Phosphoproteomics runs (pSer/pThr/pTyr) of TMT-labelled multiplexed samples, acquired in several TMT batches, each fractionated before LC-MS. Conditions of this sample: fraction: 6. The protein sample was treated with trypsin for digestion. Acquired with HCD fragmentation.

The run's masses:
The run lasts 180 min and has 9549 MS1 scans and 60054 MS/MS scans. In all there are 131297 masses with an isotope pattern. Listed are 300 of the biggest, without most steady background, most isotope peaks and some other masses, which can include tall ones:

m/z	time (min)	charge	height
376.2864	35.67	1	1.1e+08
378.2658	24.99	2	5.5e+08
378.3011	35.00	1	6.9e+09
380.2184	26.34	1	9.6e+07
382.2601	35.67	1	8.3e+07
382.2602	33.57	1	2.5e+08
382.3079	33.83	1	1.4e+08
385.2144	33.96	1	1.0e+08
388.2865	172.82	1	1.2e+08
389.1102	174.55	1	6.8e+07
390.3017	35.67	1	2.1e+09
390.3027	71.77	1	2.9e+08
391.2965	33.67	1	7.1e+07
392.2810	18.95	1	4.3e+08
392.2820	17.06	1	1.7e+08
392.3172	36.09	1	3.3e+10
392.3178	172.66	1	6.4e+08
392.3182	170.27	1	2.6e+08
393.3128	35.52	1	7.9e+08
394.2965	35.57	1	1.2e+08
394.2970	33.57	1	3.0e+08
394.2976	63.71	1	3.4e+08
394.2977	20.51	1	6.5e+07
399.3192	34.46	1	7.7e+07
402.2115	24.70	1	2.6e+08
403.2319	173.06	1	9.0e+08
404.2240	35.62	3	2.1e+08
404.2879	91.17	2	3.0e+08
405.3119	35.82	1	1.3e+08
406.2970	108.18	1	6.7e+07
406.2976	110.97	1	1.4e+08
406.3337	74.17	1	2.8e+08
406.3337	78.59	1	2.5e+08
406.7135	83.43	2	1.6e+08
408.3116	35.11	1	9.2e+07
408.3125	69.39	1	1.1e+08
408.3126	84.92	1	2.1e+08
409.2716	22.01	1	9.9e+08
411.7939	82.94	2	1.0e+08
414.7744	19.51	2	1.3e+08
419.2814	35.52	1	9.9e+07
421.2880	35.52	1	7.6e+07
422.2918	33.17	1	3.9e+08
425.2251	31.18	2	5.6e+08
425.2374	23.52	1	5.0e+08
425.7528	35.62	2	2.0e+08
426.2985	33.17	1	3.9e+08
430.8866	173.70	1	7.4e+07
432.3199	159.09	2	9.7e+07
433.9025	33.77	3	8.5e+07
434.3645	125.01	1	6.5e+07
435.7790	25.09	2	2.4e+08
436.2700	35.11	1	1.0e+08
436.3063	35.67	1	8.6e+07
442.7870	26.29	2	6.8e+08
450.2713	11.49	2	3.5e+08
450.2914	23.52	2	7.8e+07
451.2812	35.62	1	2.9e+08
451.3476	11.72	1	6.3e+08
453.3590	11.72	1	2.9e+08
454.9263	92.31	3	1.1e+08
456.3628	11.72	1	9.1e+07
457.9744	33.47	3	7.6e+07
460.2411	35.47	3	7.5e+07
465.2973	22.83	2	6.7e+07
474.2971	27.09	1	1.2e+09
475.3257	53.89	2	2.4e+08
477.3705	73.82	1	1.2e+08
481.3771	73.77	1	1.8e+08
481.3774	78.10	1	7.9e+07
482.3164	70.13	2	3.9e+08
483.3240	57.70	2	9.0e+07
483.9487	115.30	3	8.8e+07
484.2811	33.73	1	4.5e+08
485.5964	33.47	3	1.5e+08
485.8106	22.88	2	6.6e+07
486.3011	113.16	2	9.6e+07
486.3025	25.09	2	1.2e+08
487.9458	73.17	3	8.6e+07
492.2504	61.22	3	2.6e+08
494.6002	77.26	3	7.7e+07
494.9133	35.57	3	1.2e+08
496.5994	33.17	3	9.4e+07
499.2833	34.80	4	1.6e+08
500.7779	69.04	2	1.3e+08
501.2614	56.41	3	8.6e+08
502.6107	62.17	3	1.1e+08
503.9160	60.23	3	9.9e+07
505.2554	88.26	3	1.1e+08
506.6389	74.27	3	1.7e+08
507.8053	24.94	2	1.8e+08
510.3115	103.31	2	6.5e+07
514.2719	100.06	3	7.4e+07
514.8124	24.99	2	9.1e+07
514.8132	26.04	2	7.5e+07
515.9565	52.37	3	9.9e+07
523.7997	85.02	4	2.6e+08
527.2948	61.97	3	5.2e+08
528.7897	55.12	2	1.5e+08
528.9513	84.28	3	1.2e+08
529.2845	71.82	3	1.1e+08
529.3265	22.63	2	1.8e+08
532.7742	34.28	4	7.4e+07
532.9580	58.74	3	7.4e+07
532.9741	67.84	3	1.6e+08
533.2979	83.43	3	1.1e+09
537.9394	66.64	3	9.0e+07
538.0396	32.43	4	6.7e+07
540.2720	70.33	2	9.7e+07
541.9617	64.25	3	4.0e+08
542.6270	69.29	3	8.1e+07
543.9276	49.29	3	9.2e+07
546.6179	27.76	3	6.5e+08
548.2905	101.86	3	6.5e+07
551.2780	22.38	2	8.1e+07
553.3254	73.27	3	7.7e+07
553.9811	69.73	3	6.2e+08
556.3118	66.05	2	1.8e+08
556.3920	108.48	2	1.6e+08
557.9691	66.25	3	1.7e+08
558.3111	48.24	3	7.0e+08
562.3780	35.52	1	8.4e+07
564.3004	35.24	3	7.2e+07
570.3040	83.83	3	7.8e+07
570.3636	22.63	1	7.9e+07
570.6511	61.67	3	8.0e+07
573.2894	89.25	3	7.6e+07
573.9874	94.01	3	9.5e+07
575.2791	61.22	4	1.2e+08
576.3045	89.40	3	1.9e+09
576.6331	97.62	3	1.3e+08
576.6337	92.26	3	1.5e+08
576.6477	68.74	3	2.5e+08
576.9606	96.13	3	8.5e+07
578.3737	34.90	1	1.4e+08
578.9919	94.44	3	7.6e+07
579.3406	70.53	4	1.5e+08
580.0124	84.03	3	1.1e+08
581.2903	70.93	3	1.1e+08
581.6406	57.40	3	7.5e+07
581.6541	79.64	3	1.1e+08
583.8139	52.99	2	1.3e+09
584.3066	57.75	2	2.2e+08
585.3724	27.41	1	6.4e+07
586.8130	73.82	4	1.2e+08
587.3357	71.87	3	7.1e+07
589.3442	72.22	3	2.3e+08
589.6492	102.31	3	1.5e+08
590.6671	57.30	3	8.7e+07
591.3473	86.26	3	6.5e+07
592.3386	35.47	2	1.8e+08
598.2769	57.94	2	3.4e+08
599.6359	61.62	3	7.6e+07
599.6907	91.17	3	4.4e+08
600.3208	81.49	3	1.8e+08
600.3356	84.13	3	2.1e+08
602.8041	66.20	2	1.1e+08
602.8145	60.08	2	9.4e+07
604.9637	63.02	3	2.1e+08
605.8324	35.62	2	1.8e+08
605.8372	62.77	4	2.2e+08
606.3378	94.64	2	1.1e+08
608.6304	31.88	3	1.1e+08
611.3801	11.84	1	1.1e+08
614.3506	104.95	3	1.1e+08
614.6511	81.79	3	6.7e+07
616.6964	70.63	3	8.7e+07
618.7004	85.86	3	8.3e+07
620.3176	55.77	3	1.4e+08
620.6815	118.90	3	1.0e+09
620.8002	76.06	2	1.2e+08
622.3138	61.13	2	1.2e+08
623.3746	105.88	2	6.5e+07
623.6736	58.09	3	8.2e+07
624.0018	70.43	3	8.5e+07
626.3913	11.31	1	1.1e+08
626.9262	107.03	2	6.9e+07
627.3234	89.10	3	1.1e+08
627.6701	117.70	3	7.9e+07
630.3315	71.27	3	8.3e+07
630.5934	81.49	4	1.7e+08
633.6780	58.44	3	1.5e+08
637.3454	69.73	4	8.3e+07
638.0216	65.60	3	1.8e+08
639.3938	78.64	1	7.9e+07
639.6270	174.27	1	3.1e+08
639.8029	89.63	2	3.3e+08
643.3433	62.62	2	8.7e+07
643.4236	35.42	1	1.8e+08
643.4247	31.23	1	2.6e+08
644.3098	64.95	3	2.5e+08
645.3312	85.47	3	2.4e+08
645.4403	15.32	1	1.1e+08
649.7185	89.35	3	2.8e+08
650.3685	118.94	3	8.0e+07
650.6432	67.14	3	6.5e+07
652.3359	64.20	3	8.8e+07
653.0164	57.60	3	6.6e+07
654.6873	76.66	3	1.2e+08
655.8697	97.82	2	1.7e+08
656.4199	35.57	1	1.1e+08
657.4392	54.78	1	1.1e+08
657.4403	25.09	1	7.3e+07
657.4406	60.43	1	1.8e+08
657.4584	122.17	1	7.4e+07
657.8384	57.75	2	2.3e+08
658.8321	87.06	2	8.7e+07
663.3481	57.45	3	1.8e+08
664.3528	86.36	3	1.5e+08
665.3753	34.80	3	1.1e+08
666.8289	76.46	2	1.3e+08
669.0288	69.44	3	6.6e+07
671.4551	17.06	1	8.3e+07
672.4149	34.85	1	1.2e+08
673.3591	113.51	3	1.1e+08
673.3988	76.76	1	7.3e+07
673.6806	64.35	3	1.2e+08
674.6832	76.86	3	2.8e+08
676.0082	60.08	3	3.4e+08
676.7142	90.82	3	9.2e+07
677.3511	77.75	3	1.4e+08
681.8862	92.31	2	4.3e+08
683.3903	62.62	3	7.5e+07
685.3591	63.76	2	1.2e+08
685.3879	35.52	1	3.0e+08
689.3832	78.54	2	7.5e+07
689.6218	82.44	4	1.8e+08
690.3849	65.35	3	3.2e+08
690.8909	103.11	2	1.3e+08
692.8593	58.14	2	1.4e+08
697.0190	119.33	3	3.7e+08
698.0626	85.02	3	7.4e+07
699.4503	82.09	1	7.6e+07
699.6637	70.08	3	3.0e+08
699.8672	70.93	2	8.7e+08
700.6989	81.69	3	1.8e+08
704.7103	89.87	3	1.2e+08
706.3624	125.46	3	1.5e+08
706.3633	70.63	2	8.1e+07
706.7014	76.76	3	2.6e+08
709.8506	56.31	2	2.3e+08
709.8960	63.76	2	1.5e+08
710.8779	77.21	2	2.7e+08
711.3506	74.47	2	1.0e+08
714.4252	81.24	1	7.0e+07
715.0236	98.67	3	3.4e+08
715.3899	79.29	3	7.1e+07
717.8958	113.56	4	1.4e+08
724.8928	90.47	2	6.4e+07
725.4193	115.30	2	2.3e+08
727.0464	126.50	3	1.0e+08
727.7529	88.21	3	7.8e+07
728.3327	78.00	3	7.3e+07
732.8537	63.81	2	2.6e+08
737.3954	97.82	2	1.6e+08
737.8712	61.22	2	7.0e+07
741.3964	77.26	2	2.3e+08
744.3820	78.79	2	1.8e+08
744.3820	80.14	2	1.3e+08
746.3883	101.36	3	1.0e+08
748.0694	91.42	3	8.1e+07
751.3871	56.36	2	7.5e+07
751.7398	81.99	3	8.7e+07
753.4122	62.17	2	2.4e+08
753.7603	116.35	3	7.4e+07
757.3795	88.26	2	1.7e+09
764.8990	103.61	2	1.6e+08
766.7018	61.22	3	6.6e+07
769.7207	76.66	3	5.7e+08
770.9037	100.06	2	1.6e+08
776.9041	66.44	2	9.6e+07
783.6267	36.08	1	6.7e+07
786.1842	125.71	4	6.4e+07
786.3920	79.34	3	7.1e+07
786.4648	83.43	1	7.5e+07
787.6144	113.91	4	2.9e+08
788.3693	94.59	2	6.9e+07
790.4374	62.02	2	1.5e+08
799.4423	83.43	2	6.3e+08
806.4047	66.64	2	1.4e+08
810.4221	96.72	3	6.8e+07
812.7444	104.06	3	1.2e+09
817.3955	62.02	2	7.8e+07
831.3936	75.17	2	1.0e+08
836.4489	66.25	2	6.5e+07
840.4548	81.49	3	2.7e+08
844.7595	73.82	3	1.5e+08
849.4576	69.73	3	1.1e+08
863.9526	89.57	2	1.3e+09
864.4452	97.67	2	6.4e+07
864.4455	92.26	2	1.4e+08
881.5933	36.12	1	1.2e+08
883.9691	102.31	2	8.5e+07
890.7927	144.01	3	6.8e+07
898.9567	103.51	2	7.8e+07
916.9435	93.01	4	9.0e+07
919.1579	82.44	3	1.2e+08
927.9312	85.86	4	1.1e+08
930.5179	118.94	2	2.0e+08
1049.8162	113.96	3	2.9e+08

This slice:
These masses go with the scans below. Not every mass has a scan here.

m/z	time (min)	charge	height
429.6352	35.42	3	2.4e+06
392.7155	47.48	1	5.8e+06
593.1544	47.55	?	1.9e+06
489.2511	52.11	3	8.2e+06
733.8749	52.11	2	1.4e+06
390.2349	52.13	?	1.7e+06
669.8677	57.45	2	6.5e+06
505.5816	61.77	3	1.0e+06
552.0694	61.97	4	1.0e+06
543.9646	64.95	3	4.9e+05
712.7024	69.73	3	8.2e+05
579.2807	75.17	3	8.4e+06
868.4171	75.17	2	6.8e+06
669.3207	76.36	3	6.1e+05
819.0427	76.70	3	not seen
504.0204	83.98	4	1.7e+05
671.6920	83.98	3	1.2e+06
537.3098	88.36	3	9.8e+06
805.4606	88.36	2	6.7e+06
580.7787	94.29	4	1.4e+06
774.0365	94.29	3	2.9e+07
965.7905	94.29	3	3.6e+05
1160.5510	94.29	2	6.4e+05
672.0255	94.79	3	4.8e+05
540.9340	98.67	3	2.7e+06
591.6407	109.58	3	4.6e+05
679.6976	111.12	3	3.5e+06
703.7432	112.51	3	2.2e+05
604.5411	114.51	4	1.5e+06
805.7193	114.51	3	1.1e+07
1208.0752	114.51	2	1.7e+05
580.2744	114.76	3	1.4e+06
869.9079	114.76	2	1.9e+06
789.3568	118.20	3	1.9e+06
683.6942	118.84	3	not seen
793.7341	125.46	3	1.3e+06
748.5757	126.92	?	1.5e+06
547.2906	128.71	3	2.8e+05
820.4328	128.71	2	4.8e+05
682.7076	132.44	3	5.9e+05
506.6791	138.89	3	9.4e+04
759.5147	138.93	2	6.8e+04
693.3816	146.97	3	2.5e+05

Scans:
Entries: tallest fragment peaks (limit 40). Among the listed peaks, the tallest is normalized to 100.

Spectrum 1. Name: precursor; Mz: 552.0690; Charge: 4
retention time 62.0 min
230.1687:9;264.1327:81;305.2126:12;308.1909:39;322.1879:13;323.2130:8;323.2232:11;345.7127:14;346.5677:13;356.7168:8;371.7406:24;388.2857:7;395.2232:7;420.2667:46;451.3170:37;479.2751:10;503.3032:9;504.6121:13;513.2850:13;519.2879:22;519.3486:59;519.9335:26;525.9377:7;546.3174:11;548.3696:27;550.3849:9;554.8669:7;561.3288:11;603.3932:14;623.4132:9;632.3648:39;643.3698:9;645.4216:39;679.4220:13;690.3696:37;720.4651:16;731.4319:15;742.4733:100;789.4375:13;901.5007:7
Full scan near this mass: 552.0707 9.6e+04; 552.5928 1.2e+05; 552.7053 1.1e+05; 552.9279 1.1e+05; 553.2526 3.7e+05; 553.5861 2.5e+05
ID: [+304.2071]-AAGGAVST[+79.9663]PAPGK[+304.2071]K[+304.2071] picked at isotope +1
P(correct): 0.60
Could also be: [+304.2071]-AAGGAVS[+79.9663]TPAPGK[+304.2071]K[+304.2071] picked at isotope +1 (0.35)
Too few site-determining ions to place the modification firmly.
Ion assignments (first sequence): y4++ (519.3486); b5 (632.3648); y1 (451.3170); b6 (731.4319); y6++ (603.3932); y4+++ (346.5677); tag ion (305.2126); b4 (561.3288); b8-H3PO4 (901.5007); y5++ (554.8669)

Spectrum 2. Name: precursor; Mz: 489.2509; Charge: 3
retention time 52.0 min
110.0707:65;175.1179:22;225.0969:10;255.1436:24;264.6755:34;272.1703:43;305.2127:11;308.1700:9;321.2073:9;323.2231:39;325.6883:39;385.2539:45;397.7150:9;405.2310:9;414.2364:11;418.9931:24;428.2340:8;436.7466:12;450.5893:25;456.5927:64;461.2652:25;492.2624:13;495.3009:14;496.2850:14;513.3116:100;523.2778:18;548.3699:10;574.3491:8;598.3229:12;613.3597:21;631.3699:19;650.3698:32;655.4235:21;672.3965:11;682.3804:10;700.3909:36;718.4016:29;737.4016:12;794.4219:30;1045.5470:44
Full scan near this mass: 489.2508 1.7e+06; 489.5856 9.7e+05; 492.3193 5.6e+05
ID: [+304.2071]-S[+79.9663]SLGSHQLPR
P(correct): 0.55
Could also be: [+304.2071]-SS[+79.9663]LGSHQLPR (0.45)
Too few site-determining ions to place the modification firmly.
Ion assignments (first sequence): y4 (513.3116); imm. H (110.0707); parent-H3PO4+++ (456.5927); y3 (385.2539); y2 (272.1703); y5++ (325.6883); y5 (650.3698); y7 (794.4219); b5-H3PO4 (718.4016); b2-H3PO4 (461.2652); y2-NH3 (255.1436); y1 (175.1179); b4-H3PO4 (631.3699); y4-NH3 (496.2850); y4-H2O (495.3009); b7-H3PO4++ (492.2624); y6 (737.4016); tag ion (305.2127); internal SH (225.0969); y7++ (397.7150); b3-H3PO4 (574.3491); b6-H3PO4++ (428.2340)

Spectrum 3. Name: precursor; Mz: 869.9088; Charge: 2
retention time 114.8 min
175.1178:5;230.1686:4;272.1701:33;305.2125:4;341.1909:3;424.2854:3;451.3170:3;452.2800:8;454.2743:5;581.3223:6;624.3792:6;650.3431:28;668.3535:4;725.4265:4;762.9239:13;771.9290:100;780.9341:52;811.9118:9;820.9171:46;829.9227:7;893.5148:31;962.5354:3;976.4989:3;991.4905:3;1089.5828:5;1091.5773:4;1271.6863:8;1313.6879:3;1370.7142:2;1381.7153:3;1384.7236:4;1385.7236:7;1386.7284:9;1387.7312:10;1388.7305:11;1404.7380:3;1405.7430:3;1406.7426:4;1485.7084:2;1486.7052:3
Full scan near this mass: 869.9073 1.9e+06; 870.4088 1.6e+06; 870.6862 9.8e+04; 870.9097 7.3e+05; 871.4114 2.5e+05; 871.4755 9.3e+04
ID: [+304.2071]-FES[+79.9663]PATGILS[+79.9663]PR
P(correct): 0.99
Could also be: none
Ion assignments: parent-H3PO4++ (820.9171); y2 (272.1701); y9-H3PO4 (893.5148); b3-H3PO4 (650.3431); b1 (452.2800); b2 (581.3223); y6-H3PO4 (624.3792); y4-H3PO4 (454.2743); y1 (175.1178); b8-H3PO4 (1089.5828); y7-H3PO4 (725.4265); tag ion (305.2125); y9 (991.4905); a1 (424.2854); y3-H3PO4 (341.1909); b7-H3PO4 (976.4989)

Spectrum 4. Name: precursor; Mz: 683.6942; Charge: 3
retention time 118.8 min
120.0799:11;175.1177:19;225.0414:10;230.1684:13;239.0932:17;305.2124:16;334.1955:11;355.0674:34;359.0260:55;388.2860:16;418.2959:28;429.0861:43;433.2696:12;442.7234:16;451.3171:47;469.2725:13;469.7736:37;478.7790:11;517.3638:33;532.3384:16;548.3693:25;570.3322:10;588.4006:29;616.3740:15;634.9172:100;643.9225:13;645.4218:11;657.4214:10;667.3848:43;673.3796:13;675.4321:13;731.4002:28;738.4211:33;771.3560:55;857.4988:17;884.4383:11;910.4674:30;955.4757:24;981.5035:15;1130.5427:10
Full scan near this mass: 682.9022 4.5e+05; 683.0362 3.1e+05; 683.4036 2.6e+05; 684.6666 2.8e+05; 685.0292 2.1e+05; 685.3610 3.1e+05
ID: [+304.2071]-AS[+79.9663]VELALAGDAPPAVGAR
P(correct): 0.95
Could also be: none
Ion assignments: b4 (771.3560); y7 (667.3848); y8 (738.4211); y10 (910.4674); b6 (955.4757); y1 (175.1177); b6-H3PO4 (857.4988); tag ion (305.2124); y11 (981.5035); b4-H3PO4 (673.3796); b5 (884.4383); y7++ (334.1955); y6 (570.3322)

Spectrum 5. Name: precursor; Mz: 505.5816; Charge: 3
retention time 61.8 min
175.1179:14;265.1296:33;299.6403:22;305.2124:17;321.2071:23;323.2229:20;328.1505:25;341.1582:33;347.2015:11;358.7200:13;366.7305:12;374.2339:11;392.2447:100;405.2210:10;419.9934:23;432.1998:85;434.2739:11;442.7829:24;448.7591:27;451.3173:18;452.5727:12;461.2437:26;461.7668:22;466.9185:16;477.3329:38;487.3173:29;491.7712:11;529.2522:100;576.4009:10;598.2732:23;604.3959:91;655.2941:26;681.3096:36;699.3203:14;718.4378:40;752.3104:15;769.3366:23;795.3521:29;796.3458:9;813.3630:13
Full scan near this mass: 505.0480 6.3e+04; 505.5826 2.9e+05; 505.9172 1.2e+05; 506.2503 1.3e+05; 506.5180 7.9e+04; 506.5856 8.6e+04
ID: [+304.2071]-SIVNTS[+79.9663]PPC[+57.0215]R
P(correct): 0.99
Could also be: none
Ion assignments: b1 (392.2447); y4 (529.2522); b3 (604.3959); y3 (432.1998); b4 (718.4378); a2 (477.3329); y4++ (265.1296); b2-H2O (487.3173); y5-H3PO4 (598.2732); y5-H3PO4++ (299.6403); tag ion (305.2124); y6-H3PO4 (699.3203); y1 (175.1179); y7-H3PO4 (813.3630); a3 (576.4009)

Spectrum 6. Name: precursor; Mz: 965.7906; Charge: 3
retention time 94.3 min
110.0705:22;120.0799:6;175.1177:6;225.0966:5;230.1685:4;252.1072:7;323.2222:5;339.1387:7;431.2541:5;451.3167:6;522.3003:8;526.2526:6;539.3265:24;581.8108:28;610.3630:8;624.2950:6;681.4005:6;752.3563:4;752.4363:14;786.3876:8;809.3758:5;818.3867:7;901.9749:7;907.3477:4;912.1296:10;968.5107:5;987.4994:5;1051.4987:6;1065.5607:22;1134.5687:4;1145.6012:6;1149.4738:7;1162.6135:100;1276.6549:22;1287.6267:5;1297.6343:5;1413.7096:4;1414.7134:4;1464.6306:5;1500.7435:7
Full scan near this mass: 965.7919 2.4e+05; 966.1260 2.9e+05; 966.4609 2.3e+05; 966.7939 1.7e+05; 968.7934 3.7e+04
ID: [+304.2071]-GS[+79.9663]M[+15.9949]SSGLEFVSHNPPSEAAAPPVAR
P(correct): 0.75
Could also be: [+304.2071]-GSM[+15.9949]S[+79.9663]SGLEFVSHNPPSEAAAPPVAR (0.10); [+304.2071]-GSM[+15.9949]SS[+79.9663]GLEFVSHNPPSEAAAPPVAR (0.10)
Too few site-determining ions to place the modification firmly.
Ion assignments (first sequence): y12 (1162.6135); y12++ (581.8108); y5 (539.3265); imm. H (110.0705); y11 (1065.5607); y13 (1276.6549); y8 (752.4363); y6 (610.3630); y5-NH3 (522.3003); y15 (1500.7435); b8 (1149.4738); b13-H3PO4++ (818.3867); internal HN (252.1072); internal SHN (339.1387); imm. F (120.0799); b8-H3PO4 (1051.4987); y1 (175.1177); y7 (681.4005); b10-H3PO4 (1297.6343); y10 (968.5107); internal SH (225.0966); b11-H2O (1464.6306); b2-H3PO4 (431.2541); b6-H3PO4 (809.3758); y14 isotope (1414.7134); y14 (1413.7096); b6 (907.3477); b5-H3PO4 (752.3563)

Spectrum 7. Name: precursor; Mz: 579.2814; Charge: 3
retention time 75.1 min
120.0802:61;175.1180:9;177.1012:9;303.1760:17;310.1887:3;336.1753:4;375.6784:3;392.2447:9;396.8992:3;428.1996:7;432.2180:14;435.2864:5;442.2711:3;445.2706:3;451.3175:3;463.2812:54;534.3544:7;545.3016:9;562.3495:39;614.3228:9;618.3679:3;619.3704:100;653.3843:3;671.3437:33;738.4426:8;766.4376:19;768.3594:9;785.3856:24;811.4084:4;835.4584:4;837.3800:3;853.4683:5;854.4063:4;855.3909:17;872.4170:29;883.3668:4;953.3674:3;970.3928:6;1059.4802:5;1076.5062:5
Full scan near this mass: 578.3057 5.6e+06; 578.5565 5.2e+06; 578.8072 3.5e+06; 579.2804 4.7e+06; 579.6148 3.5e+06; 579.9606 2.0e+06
ID: [+304.2071]-SAVGFSNGS[+79.9663]LEQR
P(correct): 0.99
Could also be: none
Ion assignments: b4 (619.3704); imm. F (120.0802); b2 (463.2812); b3 (562.3495); y6-H3PO4 (671.3437); y8-H3PO4 (872.4170); y7-H3PO4 (785.3856); b5 (766.4376); y2 (303.1760); y3 (432.2180); b1 (392.2447); y4 (545.3016); y1 (175.1180); y5-H3PO4 (614.3228); a5 (738.4426); a3 (534.3544); y8 (970.3928); b6 (853.4683); y10-H3PO4 (1076.5062); a2 (435.2864); b6-H2O (835.4584); y7 (883.3668); y6-H3PO4++ (336.1753); y8-NH3 (953.3674); b2-H2O (445.2706)

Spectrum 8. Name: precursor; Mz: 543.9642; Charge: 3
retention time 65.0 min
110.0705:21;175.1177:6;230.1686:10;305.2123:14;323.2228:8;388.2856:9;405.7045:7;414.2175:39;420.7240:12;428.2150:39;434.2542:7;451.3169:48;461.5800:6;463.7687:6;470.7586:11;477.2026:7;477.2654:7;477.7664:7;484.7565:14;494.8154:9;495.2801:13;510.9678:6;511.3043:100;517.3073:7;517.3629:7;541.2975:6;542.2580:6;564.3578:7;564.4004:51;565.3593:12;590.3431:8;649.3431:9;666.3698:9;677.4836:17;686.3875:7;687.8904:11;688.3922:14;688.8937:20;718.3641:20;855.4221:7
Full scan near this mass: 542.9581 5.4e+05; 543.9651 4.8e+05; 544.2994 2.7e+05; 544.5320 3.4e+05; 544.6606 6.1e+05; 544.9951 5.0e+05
ID: [+304.2071]-ESQS[+79.9663]HLLK[+304.2071]
P(correct): 0.90
Could also be: [+304.2071]-ES[+79.9663]QSHLLK[+304.2071] (0.05)
Too few site-determining ions to place the modification firmly.
Ion assignments (first sequence): parent-H3PO4+++ (511.3043); y2 (564.4004); y1 (451.3169); b5-H3PO4++ (428.2150); imm. H (110.0705); b4-H3PO4 (718.3641); y3 (677.4836); tag ion (305.2123); b6-H3PO4++ (484.7565); b3 (649.3431); b1 (434.2542); b5++ (477.2026); b5-H3PO4 (855.4221); b7-H3PO4++ (541.2975)

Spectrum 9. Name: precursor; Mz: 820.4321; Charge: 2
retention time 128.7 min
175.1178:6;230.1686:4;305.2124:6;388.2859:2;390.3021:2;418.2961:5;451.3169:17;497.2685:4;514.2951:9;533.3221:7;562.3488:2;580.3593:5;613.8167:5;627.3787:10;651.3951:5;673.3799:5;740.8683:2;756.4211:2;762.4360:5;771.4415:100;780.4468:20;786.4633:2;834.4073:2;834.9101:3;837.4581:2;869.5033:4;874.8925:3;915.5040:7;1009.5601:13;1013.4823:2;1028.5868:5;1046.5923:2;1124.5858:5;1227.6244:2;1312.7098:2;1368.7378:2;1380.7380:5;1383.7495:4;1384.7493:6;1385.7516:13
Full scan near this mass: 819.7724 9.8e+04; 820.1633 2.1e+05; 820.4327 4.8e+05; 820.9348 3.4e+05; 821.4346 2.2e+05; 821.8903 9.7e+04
ID: [+304.2071]-IDAS[+79.9663]LEIPLER
P(correct): 0.98
Could also be: none
Ion assignments: parent-H3PO4++ (771.4415); y9-H3PO4 (1009.5601); y5 (627.3787); y4 (514.2951); b2 (533.3221); b6-H3PO4 (915.5040); tag ion (305.2124); y1 (175.1178); b7-H3PO4 (1028.5868); b1 (418.2961); b4-H3PO4 (673.3799); y10-H3PO4 (1124.5858); y4-NH3 (497.2685); y7 (869.5033); b5-H3PO4 (786.4633); b6 (1013.4823); a1 (390.3021); y6 (756.4211)

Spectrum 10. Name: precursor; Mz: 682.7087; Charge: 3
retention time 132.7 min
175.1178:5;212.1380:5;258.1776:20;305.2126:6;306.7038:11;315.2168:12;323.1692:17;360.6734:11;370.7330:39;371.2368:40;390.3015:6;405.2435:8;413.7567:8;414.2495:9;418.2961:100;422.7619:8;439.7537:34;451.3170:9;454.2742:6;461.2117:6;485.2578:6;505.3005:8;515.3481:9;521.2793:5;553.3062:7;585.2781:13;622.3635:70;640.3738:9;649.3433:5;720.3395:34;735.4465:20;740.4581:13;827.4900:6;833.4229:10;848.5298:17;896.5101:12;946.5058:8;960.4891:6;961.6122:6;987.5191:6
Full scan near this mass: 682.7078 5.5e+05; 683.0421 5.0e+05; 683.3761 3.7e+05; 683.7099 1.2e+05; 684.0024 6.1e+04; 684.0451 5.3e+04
ID: [+304.2071]-LPPQSC[+57.0215]LLLPAT[+79.9663]PVR
P(correct): 0.99
Could also be: none
Ion assignments: b1 (418.2961); y6-H3PO4 (622.3635); y3 (371.2368); y6 (720.3395); y7-H3PO4 (735.4465); internal PPQ (323.1692); y8-H3PO4 (848.5298); b4 (740.4581); y6++ (360.6734); y7 (833.4229); b2 (515.3481); y8 (946.5058); b5 (827.4900); b6 (987.5191); y4-H3PO4 (454.2742); a1 (390.3015); y9-H3PO4 (961.6122); tag ion (305.2126); y1 (175.1178)

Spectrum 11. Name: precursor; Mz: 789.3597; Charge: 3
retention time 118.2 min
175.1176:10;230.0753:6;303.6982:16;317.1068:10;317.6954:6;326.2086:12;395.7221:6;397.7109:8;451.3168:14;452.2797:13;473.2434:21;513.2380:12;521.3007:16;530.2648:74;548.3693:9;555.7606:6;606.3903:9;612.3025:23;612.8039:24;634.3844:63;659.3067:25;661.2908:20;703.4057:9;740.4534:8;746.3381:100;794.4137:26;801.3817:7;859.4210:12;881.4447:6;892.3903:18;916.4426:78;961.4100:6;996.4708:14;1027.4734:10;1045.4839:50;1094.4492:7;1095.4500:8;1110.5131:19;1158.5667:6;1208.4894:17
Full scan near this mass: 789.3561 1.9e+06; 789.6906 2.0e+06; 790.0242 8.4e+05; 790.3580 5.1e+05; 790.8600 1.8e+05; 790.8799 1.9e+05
ID: [+304.2071]-FS[+79.9663]LC[+57.0215]SDNLEGISEGPSNR
P(correct): 0.99
Could also be: none
Ion assignments: y7 (746.3381); y9 (916.4426); y5 (530.2648); b3-H3PO4 (634.3844); y10 (1045.4839); b4-H3PO4 (794.4137); y6 (659.3067); y4 (473.2434); b7-H3PO4 (1110.5131); b4 (892.3903); b7 (1208.4894); b2-H3PO4 (521.3007); b6-H3PO4 (996.4708); b1 (452.2797); y8 (859.4210); y5-NH3 (513.2380); y10-H2O (1027.4734); y1 (175.1176); internal SDN (317.1068); b6 isotope (1095.4500); b6 (1094.4492); internal DN (230.0753); y11 (1158.5667); b5-H2O (961.4100); b5-H3PO4 (881.4447)

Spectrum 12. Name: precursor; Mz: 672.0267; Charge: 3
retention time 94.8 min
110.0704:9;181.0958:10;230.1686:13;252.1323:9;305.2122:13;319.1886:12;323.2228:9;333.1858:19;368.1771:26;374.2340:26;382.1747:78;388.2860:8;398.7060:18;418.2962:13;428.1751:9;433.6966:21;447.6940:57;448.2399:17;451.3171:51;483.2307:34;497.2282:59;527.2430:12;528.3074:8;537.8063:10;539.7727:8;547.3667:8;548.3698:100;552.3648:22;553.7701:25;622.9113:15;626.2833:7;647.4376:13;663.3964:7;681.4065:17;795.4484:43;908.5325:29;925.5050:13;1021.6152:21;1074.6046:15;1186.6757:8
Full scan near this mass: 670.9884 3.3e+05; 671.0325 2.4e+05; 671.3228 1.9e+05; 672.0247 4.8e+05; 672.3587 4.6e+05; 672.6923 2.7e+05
ID: [+304.2071]-S[+79.9663]PGHMVILDQTK[+304.2071]
P(correct): 0.99
Could also be: none
Ion assignments: b4++ (382.1747); b6++ (497.2282); b5++ (447.6940); y1 (451.3171); y4 (795.4484); y5 (908.5325); b7++ (553.7701); y2 (552.3648); y6 (1021.6152); b4-H3PO4++ (333.1858); b5-H3PO4++ (398.7060); b6-H3PO4++ (448.2399); tag ion (305.2122); imm. H (110.0704); b3-H3PO4 (528.3074); y3-NH3 (663.3964); b3 (626.2833)

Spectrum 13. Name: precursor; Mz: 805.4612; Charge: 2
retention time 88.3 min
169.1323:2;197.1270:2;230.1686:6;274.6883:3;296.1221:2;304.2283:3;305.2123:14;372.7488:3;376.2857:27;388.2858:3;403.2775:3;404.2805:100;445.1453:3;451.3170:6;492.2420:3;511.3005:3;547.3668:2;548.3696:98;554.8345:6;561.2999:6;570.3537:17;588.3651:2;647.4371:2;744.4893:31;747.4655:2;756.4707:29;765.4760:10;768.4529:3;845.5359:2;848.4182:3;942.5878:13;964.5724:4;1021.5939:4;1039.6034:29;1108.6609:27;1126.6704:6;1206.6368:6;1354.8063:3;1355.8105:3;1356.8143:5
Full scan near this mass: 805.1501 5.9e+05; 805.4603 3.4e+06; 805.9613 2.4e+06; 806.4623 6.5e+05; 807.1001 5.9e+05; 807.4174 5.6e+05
ID: [+304.2071]-VPS[+79.9663]PTPVPK[+304.2071]
P(correct): 0.99
Could also be: none
Ion assignments: b1 (404.2805); y2 (548.3696); y4 (744.4893); parent-H3PO4++ (756.4707); y8-H3PO4 (1108.6609); a1 (376.2857); b3-H3PO4 (570.3537); tag ion (305.2123); y6 (942.5878); y1 (451.3170); y8-H3PO4++ (554.8345); y8 (1206.6368); b7-H3PO4 (964.5724); y4++ (372.7488); b5-H3PO4 (768.4529); b5-H2O (848.4182); internal PV-CO (169.1323); internal PV (197.1270); y5 (845.5359); y3 (647.4371)

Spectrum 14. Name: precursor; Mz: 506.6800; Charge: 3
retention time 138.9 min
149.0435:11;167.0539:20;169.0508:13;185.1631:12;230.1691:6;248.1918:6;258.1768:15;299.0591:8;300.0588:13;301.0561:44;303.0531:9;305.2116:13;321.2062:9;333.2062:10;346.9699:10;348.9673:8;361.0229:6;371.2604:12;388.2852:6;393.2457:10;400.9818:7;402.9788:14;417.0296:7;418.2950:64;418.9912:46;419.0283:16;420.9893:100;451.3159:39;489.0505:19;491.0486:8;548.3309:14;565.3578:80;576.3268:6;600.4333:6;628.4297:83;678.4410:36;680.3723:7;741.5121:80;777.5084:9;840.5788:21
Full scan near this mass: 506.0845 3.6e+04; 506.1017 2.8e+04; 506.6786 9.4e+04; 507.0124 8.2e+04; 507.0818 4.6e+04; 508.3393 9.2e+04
ID: [+304.2071]-IPILVINK[+304.2071]
P(correct): 0.99
Could also be: none
Ion assignments: b3 (628.4297); b4 (741.5121); y2 (565.3578); b1 (418.2950); y1 (451.3159); y3 (678.4410); b5 (840.5788); y2-NH3 (548.3309); tag ion (305.2116); y4 (777.5084); a3 (600.4333)

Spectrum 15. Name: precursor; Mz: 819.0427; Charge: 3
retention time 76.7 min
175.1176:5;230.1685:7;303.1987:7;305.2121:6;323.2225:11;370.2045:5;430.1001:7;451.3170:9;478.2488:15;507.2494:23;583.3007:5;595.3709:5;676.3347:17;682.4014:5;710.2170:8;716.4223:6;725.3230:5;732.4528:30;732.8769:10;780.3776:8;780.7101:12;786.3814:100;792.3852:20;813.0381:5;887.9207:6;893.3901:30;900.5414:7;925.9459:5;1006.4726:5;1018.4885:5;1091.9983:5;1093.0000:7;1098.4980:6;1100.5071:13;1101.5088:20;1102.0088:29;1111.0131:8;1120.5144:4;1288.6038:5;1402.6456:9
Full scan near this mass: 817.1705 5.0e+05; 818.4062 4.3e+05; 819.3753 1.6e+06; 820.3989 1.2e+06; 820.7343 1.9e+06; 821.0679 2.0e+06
ID: [+304.2071]-YDRFS[+79.9663]GGPANLPSSDSSGTR
P(correct): 0.90
Could also be: none
Ion assignments: parent-H3PO4+++ (786.3814); y9 (893.3901); y5 (507.2494); b10-H3PO4++ (676.3347); b5-H3PO4++ (478.2488); b11-H3PO4++ (732.8769); y15 (1402.6456); tag ion (305.2121); y18-H3PO4++ (887.9207); b3++ (370.2045); y13 (1288.6038); y1 (175.1176); y10 (1006.4726); b2 (583.3007); b15-H3PO4++ (925.9459); b10++ (725.3230); parent-H2O+++ (813.0381); y11 (1120.5144)

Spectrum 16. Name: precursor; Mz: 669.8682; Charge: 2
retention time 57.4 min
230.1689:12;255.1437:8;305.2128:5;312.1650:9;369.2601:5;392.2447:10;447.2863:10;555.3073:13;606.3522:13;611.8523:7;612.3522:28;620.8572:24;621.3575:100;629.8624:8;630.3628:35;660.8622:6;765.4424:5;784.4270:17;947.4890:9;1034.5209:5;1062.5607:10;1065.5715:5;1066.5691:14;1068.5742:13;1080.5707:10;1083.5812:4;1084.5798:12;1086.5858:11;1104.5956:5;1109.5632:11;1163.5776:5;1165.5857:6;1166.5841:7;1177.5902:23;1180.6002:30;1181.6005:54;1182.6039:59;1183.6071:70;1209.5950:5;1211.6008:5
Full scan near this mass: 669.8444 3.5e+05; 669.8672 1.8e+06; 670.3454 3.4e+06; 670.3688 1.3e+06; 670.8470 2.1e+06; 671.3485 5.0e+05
ID: [+304.2071]-SYPISSAGPR
P(correct): 0.75
Could also be: none
Ion assignments: y8 (784.4270); b2 (555.3073); b1 (392.2447); y3-NH3 (312.1650); y9 (947.4890); y2-NH3 (255.1437); parent-H2O++ (660.8622); b4 (765.4424); tag ion (305.2128)

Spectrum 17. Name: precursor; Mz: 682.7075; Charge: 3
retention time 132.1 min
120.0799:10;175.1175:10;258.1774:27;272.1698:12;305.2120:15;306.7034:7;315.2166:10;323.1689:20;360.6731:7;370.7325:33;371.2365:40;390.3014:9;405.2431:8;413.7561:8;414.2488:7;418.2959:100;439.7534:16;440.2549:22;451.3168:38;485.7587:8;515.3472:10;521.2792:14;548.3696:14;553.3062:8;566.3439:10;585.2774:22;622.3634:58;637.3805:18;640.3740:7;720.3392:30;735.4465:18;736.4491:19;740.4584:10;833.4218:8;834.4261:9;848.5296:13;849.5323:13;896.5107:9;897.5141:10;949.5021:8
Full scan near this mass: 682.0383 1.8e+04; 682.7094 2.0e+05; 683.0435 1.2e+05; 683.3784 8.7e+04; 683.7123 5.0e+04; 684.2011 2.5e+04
Same precursor as scan 10. Shared peaks include scan 10's b1, b2, b4, y1, y3, y6, y6++ and y7.
ID: [+304.2071]-LPPQSC[+57.0215]LLLPAT[+79.9663]PVR
P(correct): 0.98
Could also be: none
Ion assignments: b1 (418.2959); y6-H3PO4 (622.3634); y3 (371.2365); y6 (720.3392); internal PPQ (323.1689); y7-H3PO4 (735.4465); tag ion (305.2120); y8-H3PO4 isotope (849.5323); y8-H3PO4 (848.5296); y1 (175.1175); b2 (515.3472); b4 (740.4584); a1 (390.3014); y7 (833.4218); y6++ (360.6731)

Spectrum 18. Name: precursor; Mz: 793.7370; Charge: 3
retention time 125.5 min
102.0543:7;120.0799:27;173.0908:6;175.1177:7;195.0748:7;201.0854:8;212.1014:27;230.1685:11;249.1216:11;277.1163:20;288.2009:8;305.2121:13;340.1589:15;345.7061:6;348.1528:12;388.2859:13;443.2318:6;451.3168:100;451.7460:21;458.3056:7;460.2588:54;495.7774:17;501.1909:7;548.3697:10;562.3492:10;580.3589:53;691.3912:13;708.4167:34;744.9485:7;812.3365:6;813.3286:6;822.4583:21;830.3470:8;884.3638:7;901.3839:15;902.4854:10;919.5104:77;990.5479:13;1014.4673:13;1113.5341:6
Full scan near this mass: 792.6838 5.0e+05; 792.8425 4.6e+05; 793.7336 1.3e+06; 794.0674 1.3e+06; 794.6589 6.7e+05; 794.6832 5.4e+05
ID: AEDNADTLALVFEAPNQEK[+304.2071]
P(correct): 0.99
Could also be: none
Ion assignments: y1 (451.3168); y5 (919.5104); y5++ (460.2588); y2 (580.3589); y3 (708.4167); imm. F (120.0799); internal PN (212.1014); y5-NH3++ (451.7460); y4 (822.4583); internal FE (277.1163); y6++ (495.7774); internal PNQ (340.1589); b9 (901.3839); y6 (990.5479); tag ion (305.2121); b10 (1014.4673); y3-NH3 (691.3912); internal FEA (348.1528); internal FE-CO (249.1216); y5-NH3 (902.4854); y2-H2O (562.3492); b8 (830.3470); b2 (201.0854); b9-NH3 (884.3638); b5 (501.1909); imm. E (102.0543); a2 (173.0908); y3-H2O++ (345.7061); b11 (1113.5341); b8-NH3 (813.3286); b8-H2O (812.3365)

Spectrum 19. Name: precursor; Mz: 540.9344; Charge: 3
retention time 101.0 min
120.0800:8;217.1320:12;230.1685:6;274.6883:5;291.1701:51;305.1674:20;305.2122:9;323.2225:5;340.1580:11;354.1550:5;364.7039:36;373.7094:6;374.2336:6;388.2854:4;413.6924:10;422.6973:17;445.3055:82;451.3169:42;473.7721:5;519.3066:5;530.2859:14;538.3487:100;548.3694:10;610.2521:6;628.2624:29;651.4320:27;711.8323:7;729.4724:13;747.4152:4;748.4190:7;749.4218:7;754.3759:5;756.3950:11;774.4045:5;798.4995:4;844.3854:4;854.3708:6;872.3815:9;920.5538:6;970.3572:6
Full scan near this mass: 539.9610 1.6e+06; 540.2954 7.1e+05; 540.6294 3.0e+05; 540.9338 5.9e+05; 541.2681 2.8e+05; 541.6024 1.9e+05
ID: [+304.2071]-S[+79.9663]SS[+79.9663]PFLSK[+304.2071]
P(correct): 0.50
Could also be: [+304.2071]-SS[+79.9663]S[+79.9663]PFLSK[+304.2071] (0.25); [+304.2071]-S[+79.9663]S[+79.9663]SPFLSK[+304.2071] (0.20)
Too few site-determining ions to place the modification firmly.
Ion assignments (first sequence): y2 (538.3487); y1 (451.3169); b3-H3PO4 (628.2624); y3 (651.4320); b5-H3PO4 (872.3815); tag ion (305.2122); imm. F (120.0800); b5 (970.3572); y4 (798.4995)

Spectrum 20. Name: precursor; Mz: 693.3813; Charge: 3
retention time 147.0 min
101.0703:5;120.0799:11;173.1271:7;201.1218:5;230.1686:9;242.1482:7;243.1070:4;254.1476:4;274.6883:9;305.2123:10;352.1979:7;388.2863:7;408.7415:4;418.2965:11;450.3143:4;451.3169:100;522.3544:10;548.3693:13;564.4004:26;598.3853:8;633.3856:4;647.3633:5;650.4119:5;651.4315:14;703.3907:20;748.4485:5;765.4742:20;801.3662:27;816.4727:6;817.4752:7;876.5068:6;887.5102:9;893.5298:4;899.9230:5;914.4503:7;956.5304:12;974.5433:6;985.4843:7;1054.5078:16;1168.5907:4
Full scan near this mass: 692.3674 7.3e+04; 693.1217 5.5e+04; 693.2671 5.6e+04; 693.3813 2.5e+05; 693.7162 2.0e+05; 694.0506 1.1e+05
ID: [+304.2071]-LS[+79.9663]TDLASLQNSLK[+304.2071]
P(correct): 0.70
Could also be: [+304.2071]-LST[+79.9663]DLASLQNSLK[+304.2071] (0.30)
Too few site-determining ions to place the modification firmly.
Ion assignments (first sequence): y1 (451.3169); b4 (801.3662); y2 (564.4004); y4 (765.4742); b4-H3PO4 (703.3907); b7-H2O (1054.5078); y3 (651.4315); b1 (418.2965); tag ion (305.2123); b6-H3PO4 (887.5102); internal SL-CO (173.1271); b6 (985.4843); internal LQ (242.1482); b5 (914.4503); y5-NH3 (876.5068); b7-H3PO4 (974.5433); b5-H3PO4 (816.4727); y4-NH3 (748.4485); internal SL (201.1218); imm. Q (101.0703); y5 (893.5298); internal QN (243.1070)

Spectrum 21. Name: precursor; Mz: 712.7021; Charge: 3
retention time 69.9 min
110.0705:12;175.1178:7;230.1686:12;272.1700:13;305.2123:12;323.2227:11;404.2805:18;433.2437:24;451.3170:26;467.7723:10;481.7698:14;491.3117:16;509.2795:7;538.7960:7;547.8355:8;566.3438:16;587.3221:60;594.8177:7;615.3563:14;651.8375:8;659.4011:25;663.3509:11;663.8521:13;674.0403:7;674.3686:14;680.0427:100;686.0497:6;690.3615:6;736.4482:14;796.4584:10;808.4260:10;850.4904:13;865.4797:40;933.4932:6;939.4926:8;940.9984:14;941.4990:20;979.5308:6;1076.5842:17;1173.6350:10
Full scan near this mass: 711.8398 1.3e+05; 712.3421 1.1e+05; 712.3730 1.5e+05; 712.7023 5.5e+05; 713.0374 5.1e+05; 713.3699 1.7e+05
ID: [+304.2071]-VSPAHS[+79.9663]PPENGLDK[+304.2071]
P(correct): 0.99
Could also be: none
Ion assignments: parent-H3PO4+++ (680.0427); y8++ (587.3221); b6-H3PO4 (865.4797); y1 (451.3170); b4 (659.4011); b6-H3PO4++ (433.2437); b1 (404.2805); y7 (1076.5842); b2 (491.3117); y2 (566.3438); y4 (736.4482); b7-H3PO4++ (481.7698); y5 (850.4904); tag ion (305.2123); imm. H (110.0705); b5 (796.4584); y8 (1173.6350); b10-H3PO4++ (651.8375); y7++ (538.7960); b9-H3PO4++ (594.8177); y10-H3PO4++ (690.3615); y6 (979.5308)

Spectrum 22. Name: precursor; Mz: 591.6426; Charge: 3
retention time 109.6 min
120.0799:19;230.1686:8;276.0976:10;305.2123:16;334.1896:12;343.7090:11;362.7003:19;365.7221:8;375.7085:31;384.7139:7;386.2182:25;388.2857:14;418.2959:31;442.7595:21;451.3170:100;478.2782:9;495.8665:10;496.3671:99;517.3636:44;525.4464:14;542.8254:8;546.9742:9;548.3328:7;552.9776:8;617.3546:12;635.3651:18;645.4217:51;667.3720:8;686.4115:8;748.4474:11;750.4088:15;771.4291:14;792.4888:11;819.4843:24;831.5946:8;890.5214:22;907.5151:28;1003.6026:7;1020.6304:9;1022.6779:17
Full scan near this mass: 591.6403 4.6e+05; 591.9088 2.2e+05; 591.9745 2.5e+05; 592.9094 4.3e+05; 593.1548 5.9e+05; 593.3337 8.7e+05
ID: [+304.2071]-LVQFDTS[+79.9663]M[+15.9949]K[+304.2071]
P(correct): 0.95
Could also be: none
Ion assignments: y1 (451.3170); b3 (645.4217); b2 (517.3636); b1 (418.2959); b5 (907.5151); imm. F (120.0799); tag ion (305.2123); y3-H3PO4++ (334.1896); b4 (792.4888); y3-H3PO4 (667.3720); y4-H3PO4++ (384.7139)

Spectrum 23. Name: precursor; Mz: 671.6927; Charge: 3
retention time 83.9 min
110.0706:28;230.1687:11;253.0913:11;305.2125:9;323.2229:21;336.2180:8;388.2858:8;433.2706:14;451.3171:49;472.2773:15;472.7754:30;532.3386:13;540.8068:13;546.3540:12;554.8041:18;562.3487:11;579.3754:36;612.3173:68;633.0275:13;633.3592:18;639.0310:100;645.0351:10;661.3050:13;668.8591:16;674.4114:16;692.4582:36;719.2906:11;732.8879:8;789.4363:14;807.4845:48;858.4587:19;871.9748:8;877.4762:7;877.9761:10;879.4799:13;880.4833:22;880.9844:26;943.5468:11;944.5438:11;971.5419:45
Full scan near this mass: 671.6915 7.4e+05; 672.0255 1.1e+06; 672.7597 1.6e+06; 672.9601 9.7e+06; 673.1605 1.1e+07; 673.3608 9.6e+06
ID: [+304.2071]-QLQDS[+79.9663]LHDLQK[+304.2071]
P(correct): 0.99
Could also be: none
Ion assignments: parent-H3PO4+++ (639.0310); b8-H3PO4++ (612.3173); y1 (451.3171); y4 (807.4845); b6-H3PO4 (971.5419); y2 (579.3754); y3 (692.4582); y5++ (472.7754); imm. H (110.0706); b5-H3PO4 (858.4587); b7-H3PO4++ (554.8041); b3 (674.4114); b9-H3PO4++ (668.8591); b4 (789.4363); b1 (433.2706); b8++ (661.3050); b2 (546.3540); y5 (944.5438); internal HD (253.0913); y2-NH3 (562.3487); tag ion (305.2125); b10-H3PO4++ (732.8879)

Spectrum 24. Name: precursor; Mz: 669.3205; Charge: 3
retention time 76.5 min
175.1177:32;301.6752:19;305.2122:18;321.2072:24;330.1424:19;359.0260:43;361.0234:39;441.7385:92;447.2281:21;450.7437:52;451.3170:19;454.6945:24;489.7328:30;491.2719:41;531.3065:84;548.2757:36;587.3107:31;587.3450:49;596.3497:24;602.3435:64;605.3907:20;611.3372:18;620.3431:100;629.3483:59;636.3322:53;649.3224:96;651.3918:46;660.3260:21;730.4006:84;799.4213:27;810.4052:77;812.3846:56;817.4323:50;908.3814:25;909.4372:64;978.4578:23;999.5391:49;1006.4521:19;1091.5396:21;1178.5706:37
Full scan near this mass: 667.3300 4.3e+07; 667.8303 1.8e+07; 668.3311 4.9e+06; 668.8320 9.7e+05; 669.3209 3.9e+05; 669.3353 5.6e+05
ID: [+304.2071]-PEAQSLS[+79.9663]PYTTSANR
P(correct): 0.99
Could also be: none
Ion assignments: y6 (649.3224); b2 (531.3065); b4 (730.4006); b3 (602.3435); y8 (909.4372); y7 (812.3846); b5 (817.4323); b7-H3PO4 (999.5391); y11-H3PO4 (1178.5706); y5 (548.2757); y1 (175.1177); y9-H3PO4++ (489.7328); b5-H2O (799.4213); y9-H3PO4 (978.4578); y4 (447.2281); y10-H3PO4 (1091.5396); tag ion (305.2122)

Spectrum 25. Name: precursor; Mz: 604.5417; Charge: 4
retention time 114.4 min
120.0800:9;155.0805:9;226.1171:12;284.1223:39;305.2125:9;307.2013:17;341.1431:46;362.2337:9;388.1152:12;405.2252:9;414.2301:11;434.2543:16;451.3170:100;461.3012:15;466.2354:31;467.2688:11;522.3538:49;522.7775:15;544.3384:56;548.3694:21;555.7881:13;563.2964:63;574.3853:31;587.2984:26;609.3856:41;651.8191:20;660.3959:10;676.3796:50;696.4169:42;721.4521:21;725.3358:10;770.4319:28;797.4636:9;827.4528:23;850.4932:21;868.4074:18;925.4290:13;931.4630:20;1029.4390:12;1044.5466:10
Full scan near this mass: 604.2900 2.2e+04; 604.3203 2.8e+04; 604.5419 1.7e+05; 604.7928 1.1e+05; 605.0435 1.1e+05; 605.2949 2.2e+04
ID: [+304.2071]-EELAS[+79.9663]DLEEM[+15.9949]ATSSAK[+304.2071]
P(correct): 0.99
Could also be: none
Ion assignments: y1 (451.3170); b2 (563.2964); b3 (676.3796); y2 (522.3538); y4 (696.4169); y3 (609.3856); y6-H2O (850.4932); b6-H3PO4 (931.4630); b1 (434.2543); b6 (1029.4390); b7-H3PO4 (1044.5466); tag ion (305.2125); y5 (797.4636)

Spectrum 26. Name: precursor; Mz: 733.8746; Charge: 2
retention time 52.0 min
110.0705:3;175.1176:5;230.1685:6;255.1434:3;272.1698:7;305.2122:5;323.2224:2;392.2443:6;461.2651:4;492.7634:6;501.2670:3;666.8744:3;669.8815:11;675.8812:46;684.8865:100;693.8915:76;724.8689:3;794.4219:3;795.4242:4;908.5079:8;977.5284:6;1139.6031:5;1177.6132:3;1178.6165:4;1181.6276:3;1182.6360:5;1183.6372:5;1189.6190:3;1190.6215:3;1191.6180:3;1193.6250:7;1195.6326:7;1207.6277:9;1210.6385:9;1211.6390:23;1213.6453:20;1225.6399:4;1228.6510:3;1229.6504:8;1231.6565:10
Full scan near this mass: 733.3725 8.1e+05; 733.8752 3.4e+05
ID: [+304.2071]-SS[+79.9663]LGSHQLPR picked at isotope +1
P(correct): 0.60
Could also be: [+304.2071]-S[+79.9663]SLGSHQLPR picked at isotope +1 (0.10)
Too few site-determining ions to place the modification firmly.
Ion assignments (first sequence): y2 (272.1698); b1 (392.2443); y1 (175.1176); tag ion (305.2122); b2-H3PO4 (461.2651); y7 isotope (795.4242); imm. H (110.0705); parent-NH3++ (724.8689); y2-NH3 (255.1434); y7 (794.4219)

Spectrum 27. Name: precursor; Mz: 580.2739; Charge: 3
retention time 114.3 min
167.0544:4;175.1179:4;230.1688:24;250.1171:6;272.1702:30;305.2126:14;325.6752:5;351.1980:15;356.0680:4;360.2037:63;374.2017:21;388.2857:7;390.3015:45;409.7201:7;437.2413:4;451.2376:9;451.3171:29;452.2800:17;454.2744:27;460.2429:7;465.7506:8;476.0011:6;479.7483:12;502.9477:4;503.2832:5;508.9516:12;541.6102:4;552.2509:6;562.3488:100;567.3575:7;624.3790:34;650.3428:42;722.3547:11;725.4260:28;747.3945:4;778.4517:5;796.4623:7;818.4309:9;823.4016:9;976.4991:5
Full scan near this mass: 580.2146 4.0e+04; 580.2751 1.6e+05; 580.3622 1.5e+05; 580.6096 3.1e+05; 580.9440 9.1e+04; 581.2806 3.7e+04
The same neutral mass as scan 3, in a different charge state. Shared peaks include that scan's b1, y1 and y2.
ID: [+304.2071]-FES[+79.9663]PATGILS[+79.9663]PR
P(correct): 0.95
Could also be: none
Ion assignments: b3-H3PO4 (650.3428); y6-H3PO4 (624.3790); y2 (272.1702); y7-H3PO4 (725.4260); y4-H3PO4 (454.2744); b1 (452.2800); tag ion (305.2126); y6 (722.3547); b5-H3PO4 (818.4309); y7 (823.4016); y5-H3PO4 (567.3575); y8-H3PO4 (796.4623); y4 (552.2509); b7-H3PO4 (976.4991); y1 (175.1179); b4-H3PO4 (747.3945)

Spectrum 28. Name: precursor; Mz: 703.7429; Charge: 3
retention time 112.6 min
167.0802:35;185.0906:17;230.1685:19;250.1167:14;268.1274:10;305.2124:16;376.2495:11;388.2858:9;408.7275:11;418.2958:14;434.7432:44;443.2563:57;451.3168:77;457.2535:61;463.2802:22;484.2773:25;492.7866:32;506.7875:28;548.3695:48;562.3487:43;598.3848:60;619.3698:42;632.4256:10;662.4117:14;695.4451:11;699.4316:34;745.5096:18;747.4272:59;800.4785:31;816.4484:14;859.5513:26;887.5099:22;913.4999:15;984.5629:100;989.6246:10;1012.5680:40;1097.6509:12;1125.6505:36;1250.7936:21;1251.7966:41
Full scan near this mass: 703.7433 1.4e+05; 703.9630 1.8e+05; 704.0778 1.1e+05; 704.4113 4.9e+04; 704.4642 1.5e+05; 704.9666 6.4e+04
ID: no peptide assigned

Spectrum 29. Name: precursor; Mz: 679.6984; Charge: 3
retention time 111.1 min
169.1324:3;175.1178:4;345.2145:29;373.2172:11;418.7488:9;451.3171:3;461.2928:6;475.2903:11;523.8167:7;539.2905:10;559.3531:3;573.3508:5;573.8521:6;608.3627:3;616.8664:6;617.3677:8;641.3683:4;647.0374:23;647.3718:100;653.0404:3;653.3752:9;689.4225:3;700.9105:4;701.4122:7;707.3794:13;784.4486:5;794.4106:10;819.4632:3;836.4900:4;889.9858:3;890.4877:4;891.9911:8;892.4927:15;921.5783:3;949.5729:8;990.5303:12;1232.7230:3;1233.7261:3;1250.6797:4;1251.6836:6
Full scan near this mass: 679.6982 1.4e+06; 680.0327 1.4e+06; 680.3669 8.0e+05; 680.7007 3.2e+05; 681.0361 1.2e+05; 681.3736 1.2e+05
ID: [+304.2071]-RIDFIPVSPAPS[+79.9663]PTR
P(correct): 0.98
Could also be: none
Ion assignments: b3++ (345.2145); parent-H3PO4+++ (647.0374); y7-H3PO4 (707.3794); y10-H3PO4 (990.5303); y3 (373.2172); b5++ (475.2903); y5-H3PO4 (539.2905); y8-H3PO4 (794.4106); b4++ (418.7488); b5 (949.5729); b8++ isotope (617.3677); b6++ (523.8167); b10++ isotope (701.4122); y12-H3PO4 isotope (1251.6836); b7++ isotope (573.8521); b8++ (616.8664); b7++ (573.3508); b10++ (700.9105); y12-H3PO4 (1250.6797); b4 (836.4900); y1 (175.1178); a5 (921.5783); b3 (689.4225); b8 isotope (1233.7261); b4-NH3 (819.4632); b8 (1232.7230)

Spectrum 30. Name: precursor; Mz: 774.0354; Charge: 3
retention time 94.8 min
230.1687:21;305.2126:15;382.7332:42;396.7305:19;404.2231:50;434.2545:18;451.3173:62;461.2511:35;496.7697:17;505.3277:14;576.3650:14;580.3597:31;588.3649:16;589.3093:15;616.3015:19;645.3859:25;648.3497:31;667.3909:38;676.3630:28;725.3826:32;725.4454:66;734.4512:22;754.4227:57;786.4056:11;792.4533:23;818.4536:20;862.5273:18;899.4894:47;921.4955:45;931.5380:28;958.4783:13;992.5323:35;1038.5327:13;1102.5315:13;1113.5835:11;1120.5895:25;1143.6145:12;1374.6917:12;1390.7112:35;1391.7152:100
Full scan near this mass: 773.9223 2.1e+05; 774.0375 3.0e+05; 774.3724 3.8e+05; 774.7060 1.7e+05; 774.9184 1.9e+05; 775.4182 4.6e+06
ID: [+304.2071]-SLAS[+79.9663]FEAQGSGM[+15.9949]SSEK[+304.2071]
P(correct): 0.95
Could also be: none
Ion assignments: y1 (451.3173); y4 (754.4227); b6-H3PO4 (921.4955); y3 (667.3909); b7-H3PO4 (992.5323); y2 (580.3597); b8-H3PO4 (1120.5895); b4-H3PO4 (645.3859); b5-H3PO4 (792.4533); tag ion (305.2126); b3 (576.3650); b2 (505.3277); y8-CH4SO (1038.5327); y8 (1102.5315); y6 (958.4783)

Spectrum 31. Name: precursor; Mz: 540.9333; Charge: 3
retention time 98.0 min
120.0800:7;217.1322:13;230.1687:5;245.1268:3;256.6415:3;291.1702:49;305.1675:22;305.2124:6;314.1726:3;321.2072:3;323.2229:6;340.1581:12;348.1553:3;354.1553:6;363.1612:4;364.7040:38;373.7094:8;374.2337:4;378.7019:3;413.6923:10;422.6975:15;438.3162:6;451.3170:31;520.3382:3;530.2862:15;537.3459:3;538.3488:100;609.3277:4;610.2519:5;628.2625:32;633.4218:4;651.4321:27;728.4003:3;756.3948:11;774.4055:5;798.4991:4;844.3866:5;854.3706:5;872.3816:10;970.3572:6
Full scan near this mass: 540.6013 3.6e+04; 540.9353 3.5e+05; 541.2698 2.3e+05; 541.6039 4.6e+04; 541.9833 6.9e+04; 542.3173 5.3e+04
ID: [+304.2071]-S[+79.9663]SS[+79.9663]PFLSK[+304.2071]
P(correct): 0.45
Could also be: [+304.2071]-SS[+79.9663]S[+79.9663]PFLSK[+304.2071] (0.30); [+304.2071]-S[+79.9663]S[+79.9663]SPFLSK[+304.2071] (0.20)
Too few site-determining ions to place the modification firmly.
Ion assignments (first sequence): y2 (538.3488); b3-H3PO4 (628.2625); y1 (451.3170); y3 (651.4321); internal PF-CO (217.1322); b5-H3PO4 (872.3816); imm. F (120.0800); b5 (970.3572); tag ion (305.2124); y4 (798.4991); y3-H2O (633.4218); internal PF (245.1268); y2-H2O (520.3382)

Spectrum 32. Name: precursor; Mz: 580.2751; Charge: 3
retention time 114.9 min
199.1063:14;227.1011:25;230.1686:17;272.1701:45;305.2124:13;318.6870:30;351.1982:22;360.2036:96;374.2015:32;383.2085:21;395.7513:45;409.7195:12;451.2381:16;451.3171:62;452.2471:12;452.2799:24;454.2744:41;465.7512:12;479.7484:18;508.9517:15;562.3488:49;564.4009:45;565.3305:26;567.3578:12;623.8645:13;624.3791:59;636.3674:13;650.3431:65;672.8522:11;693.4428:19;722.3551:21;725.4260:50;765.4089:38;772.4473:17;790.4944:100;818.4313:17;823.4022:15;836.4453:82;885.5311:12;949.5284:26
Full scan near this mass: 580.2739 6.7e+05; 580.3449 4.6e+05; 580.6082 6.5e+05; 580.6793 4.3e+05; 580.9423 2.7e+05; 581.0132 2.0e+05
The same precursor as scan 27. Shared peaks include that scan's b1, y2, y6 and y7.
ID: [+304.2071]-FES[+79.9663]PATGILS[+79.9663]PR
P(correct): 0.98
Could also be: none
Ion assignments: b3-H3PO4 (650.3431); y6-H3PO4 (624.3791); y7-H3PO4 (725.4260); y2 (272.1701); y4-H3PO4 (454.2744); b1 (452.2799); y6 (722.3551); b5-H3PO4 (818.4313); y7 (823.4022); tag ion (305.2124); y5-H3PO4 (567.3578)

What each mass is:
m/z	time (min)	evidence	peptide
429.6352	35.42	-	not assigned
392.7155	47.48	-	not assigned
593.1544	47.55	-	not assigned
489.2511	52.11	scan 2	[+304.2071]-S[+79.9663]SLGSHQLPR (site uncertain)
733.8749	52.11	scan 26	[+304.2071]-SS[+79.9663]LGSHQLPR picked at isotope +1 (uncertain)
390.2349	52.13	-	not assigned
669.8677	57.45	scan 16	[+304.2071]-SYPISSAGPR (uncertain)
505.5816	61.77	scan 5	[+304.2071]-SIVNTS[+79.9663]PPC[+57.0215]R
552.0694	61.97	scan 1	[+304.2071]-AAGGAVST[+79.9663]PAPGK[+304.2071]K[+304.2071] picked at isotope +1 (site uncertain)
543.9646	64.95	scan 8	[+304.2071]-ESQS[+79.9663]HLLK[+304.2071] (site uncertain)
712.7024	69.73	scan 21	[+304.2071]-VSPAHS[+79.9663]PPENGLDK[+304.2071]
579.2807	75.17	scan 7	[+304.2071]-SAVGFSNGS[+79.9663]LEQR
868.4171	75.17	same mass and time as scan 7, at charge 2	[+304.2071]-SAVGFSNGS[+79.9663]LEQR
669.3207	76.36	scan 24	[+304.2071]-PEAQSLS[+79.9663]PYTTSANR
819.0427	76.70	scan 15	[+304.2071]-YDRFS[+79.9663]GGPANLPSSDSSGTR
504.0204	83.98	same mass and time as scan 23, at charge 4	[+304.2071]-QLQDS[+79.9663]LHDLQK[+304.2071]
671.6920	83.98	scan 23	[+304.2071]-QLQDS[+79.9663]LHDLQK[+304.2071]
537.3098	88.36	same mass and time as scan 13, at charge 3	[+304.2071]-VPS[+79.9663]PTPVPK[+304.2071]
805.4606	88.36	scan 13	[+304.2071]-VPS[+79.9663]PTPVPK[+304.2071]
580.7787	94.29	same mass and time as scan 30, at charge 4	[+304.2071]-SLAS[+79.9663]FEAQGSGM[+15.9949]SSEK[+304.2071]
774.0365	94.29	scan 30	[+304.2071]-SLAS[+79.9663]FEAQGSGM[+15.9949]SSEK[+304.2071]
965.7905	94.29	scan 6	[+304.2071]-GS[+79.9663]M[+15.9949]SSGLEFVSHNPPSEAAAPPVAR (site uncertain)
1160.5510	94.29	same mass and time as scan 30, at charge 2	[+304.2071]-SLAS[+79.9663]FEAQGSGM[+15.9949]SSEK[+304.2071]
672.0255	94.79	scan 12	[+304.2071]-S[+79.9663]PGHMVILDQTK[+304.2071]
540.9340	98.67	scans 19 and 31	[+304.2071]-S[+79.9663]SS[+79.9663]PFLSK[+304.2071] (site uncertain)
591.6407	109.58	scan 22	[+304.2071]-LVQFDTS[+79.9663]M[+15.9949]K[+304.2071]
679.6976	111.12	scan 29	[+304.2071]-RIDFIPVSPAPS[+79.9663]PTR
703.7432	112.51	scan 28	not assigned
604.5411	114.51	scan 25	[+304.2071]-EELAS[+79.9663]DLEEM[+15.9949]ATSSAK[+304.2071]
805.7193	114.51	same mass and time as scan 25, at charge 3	[+304.2071]-EELAS[+79.9663]DLEEM[+15.9949]ATSSAK[+304.2071]
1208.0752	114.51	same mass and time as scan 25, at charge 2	[+304.2071]-EELAS[+79.9663]DLEEM[+15.9949]ATSSAK[+304.2071]
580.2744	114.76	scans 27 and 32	[+304.2071]-FES[+79.9663]PATGILS[+79.9663]PR
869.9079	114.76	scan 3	[+304.2071]-FES[+79.9663]PATGILS[+79.9663]PR
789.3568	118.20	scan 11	[+304.2071]-FS[+79.9663]LC[+57.0215]SDNLEGISEGPSNR
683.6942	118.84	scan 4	[+304.2071]-AS[+79.9663]VELALAGDAPPAVGAR
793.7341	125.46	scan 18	AEDNADTLALVFEAPNQEK[+304.2071]
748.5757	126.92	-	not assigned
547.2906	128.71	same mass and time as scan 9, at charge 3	[+304.2071]-IDAS[+79.9663]LEIPLER
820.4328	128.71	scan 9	[+304.2071]-IDAS[+79.9663]LEIPLER
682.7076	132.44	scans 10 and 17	[+304.2071]-LPPQSC[+57.0215]LLLPAT[+79.9663]PVR
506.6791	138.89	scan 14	[+304.2071]-IPILVINK[+304.2071]
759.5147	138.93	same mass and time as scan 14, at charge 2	[+304.2071]-IPILVINK[+304.2071]
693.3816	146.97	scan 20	[+304.2071]-LS[+79.9663]TDLASLQNSLK[+304.2071] (site uncertain)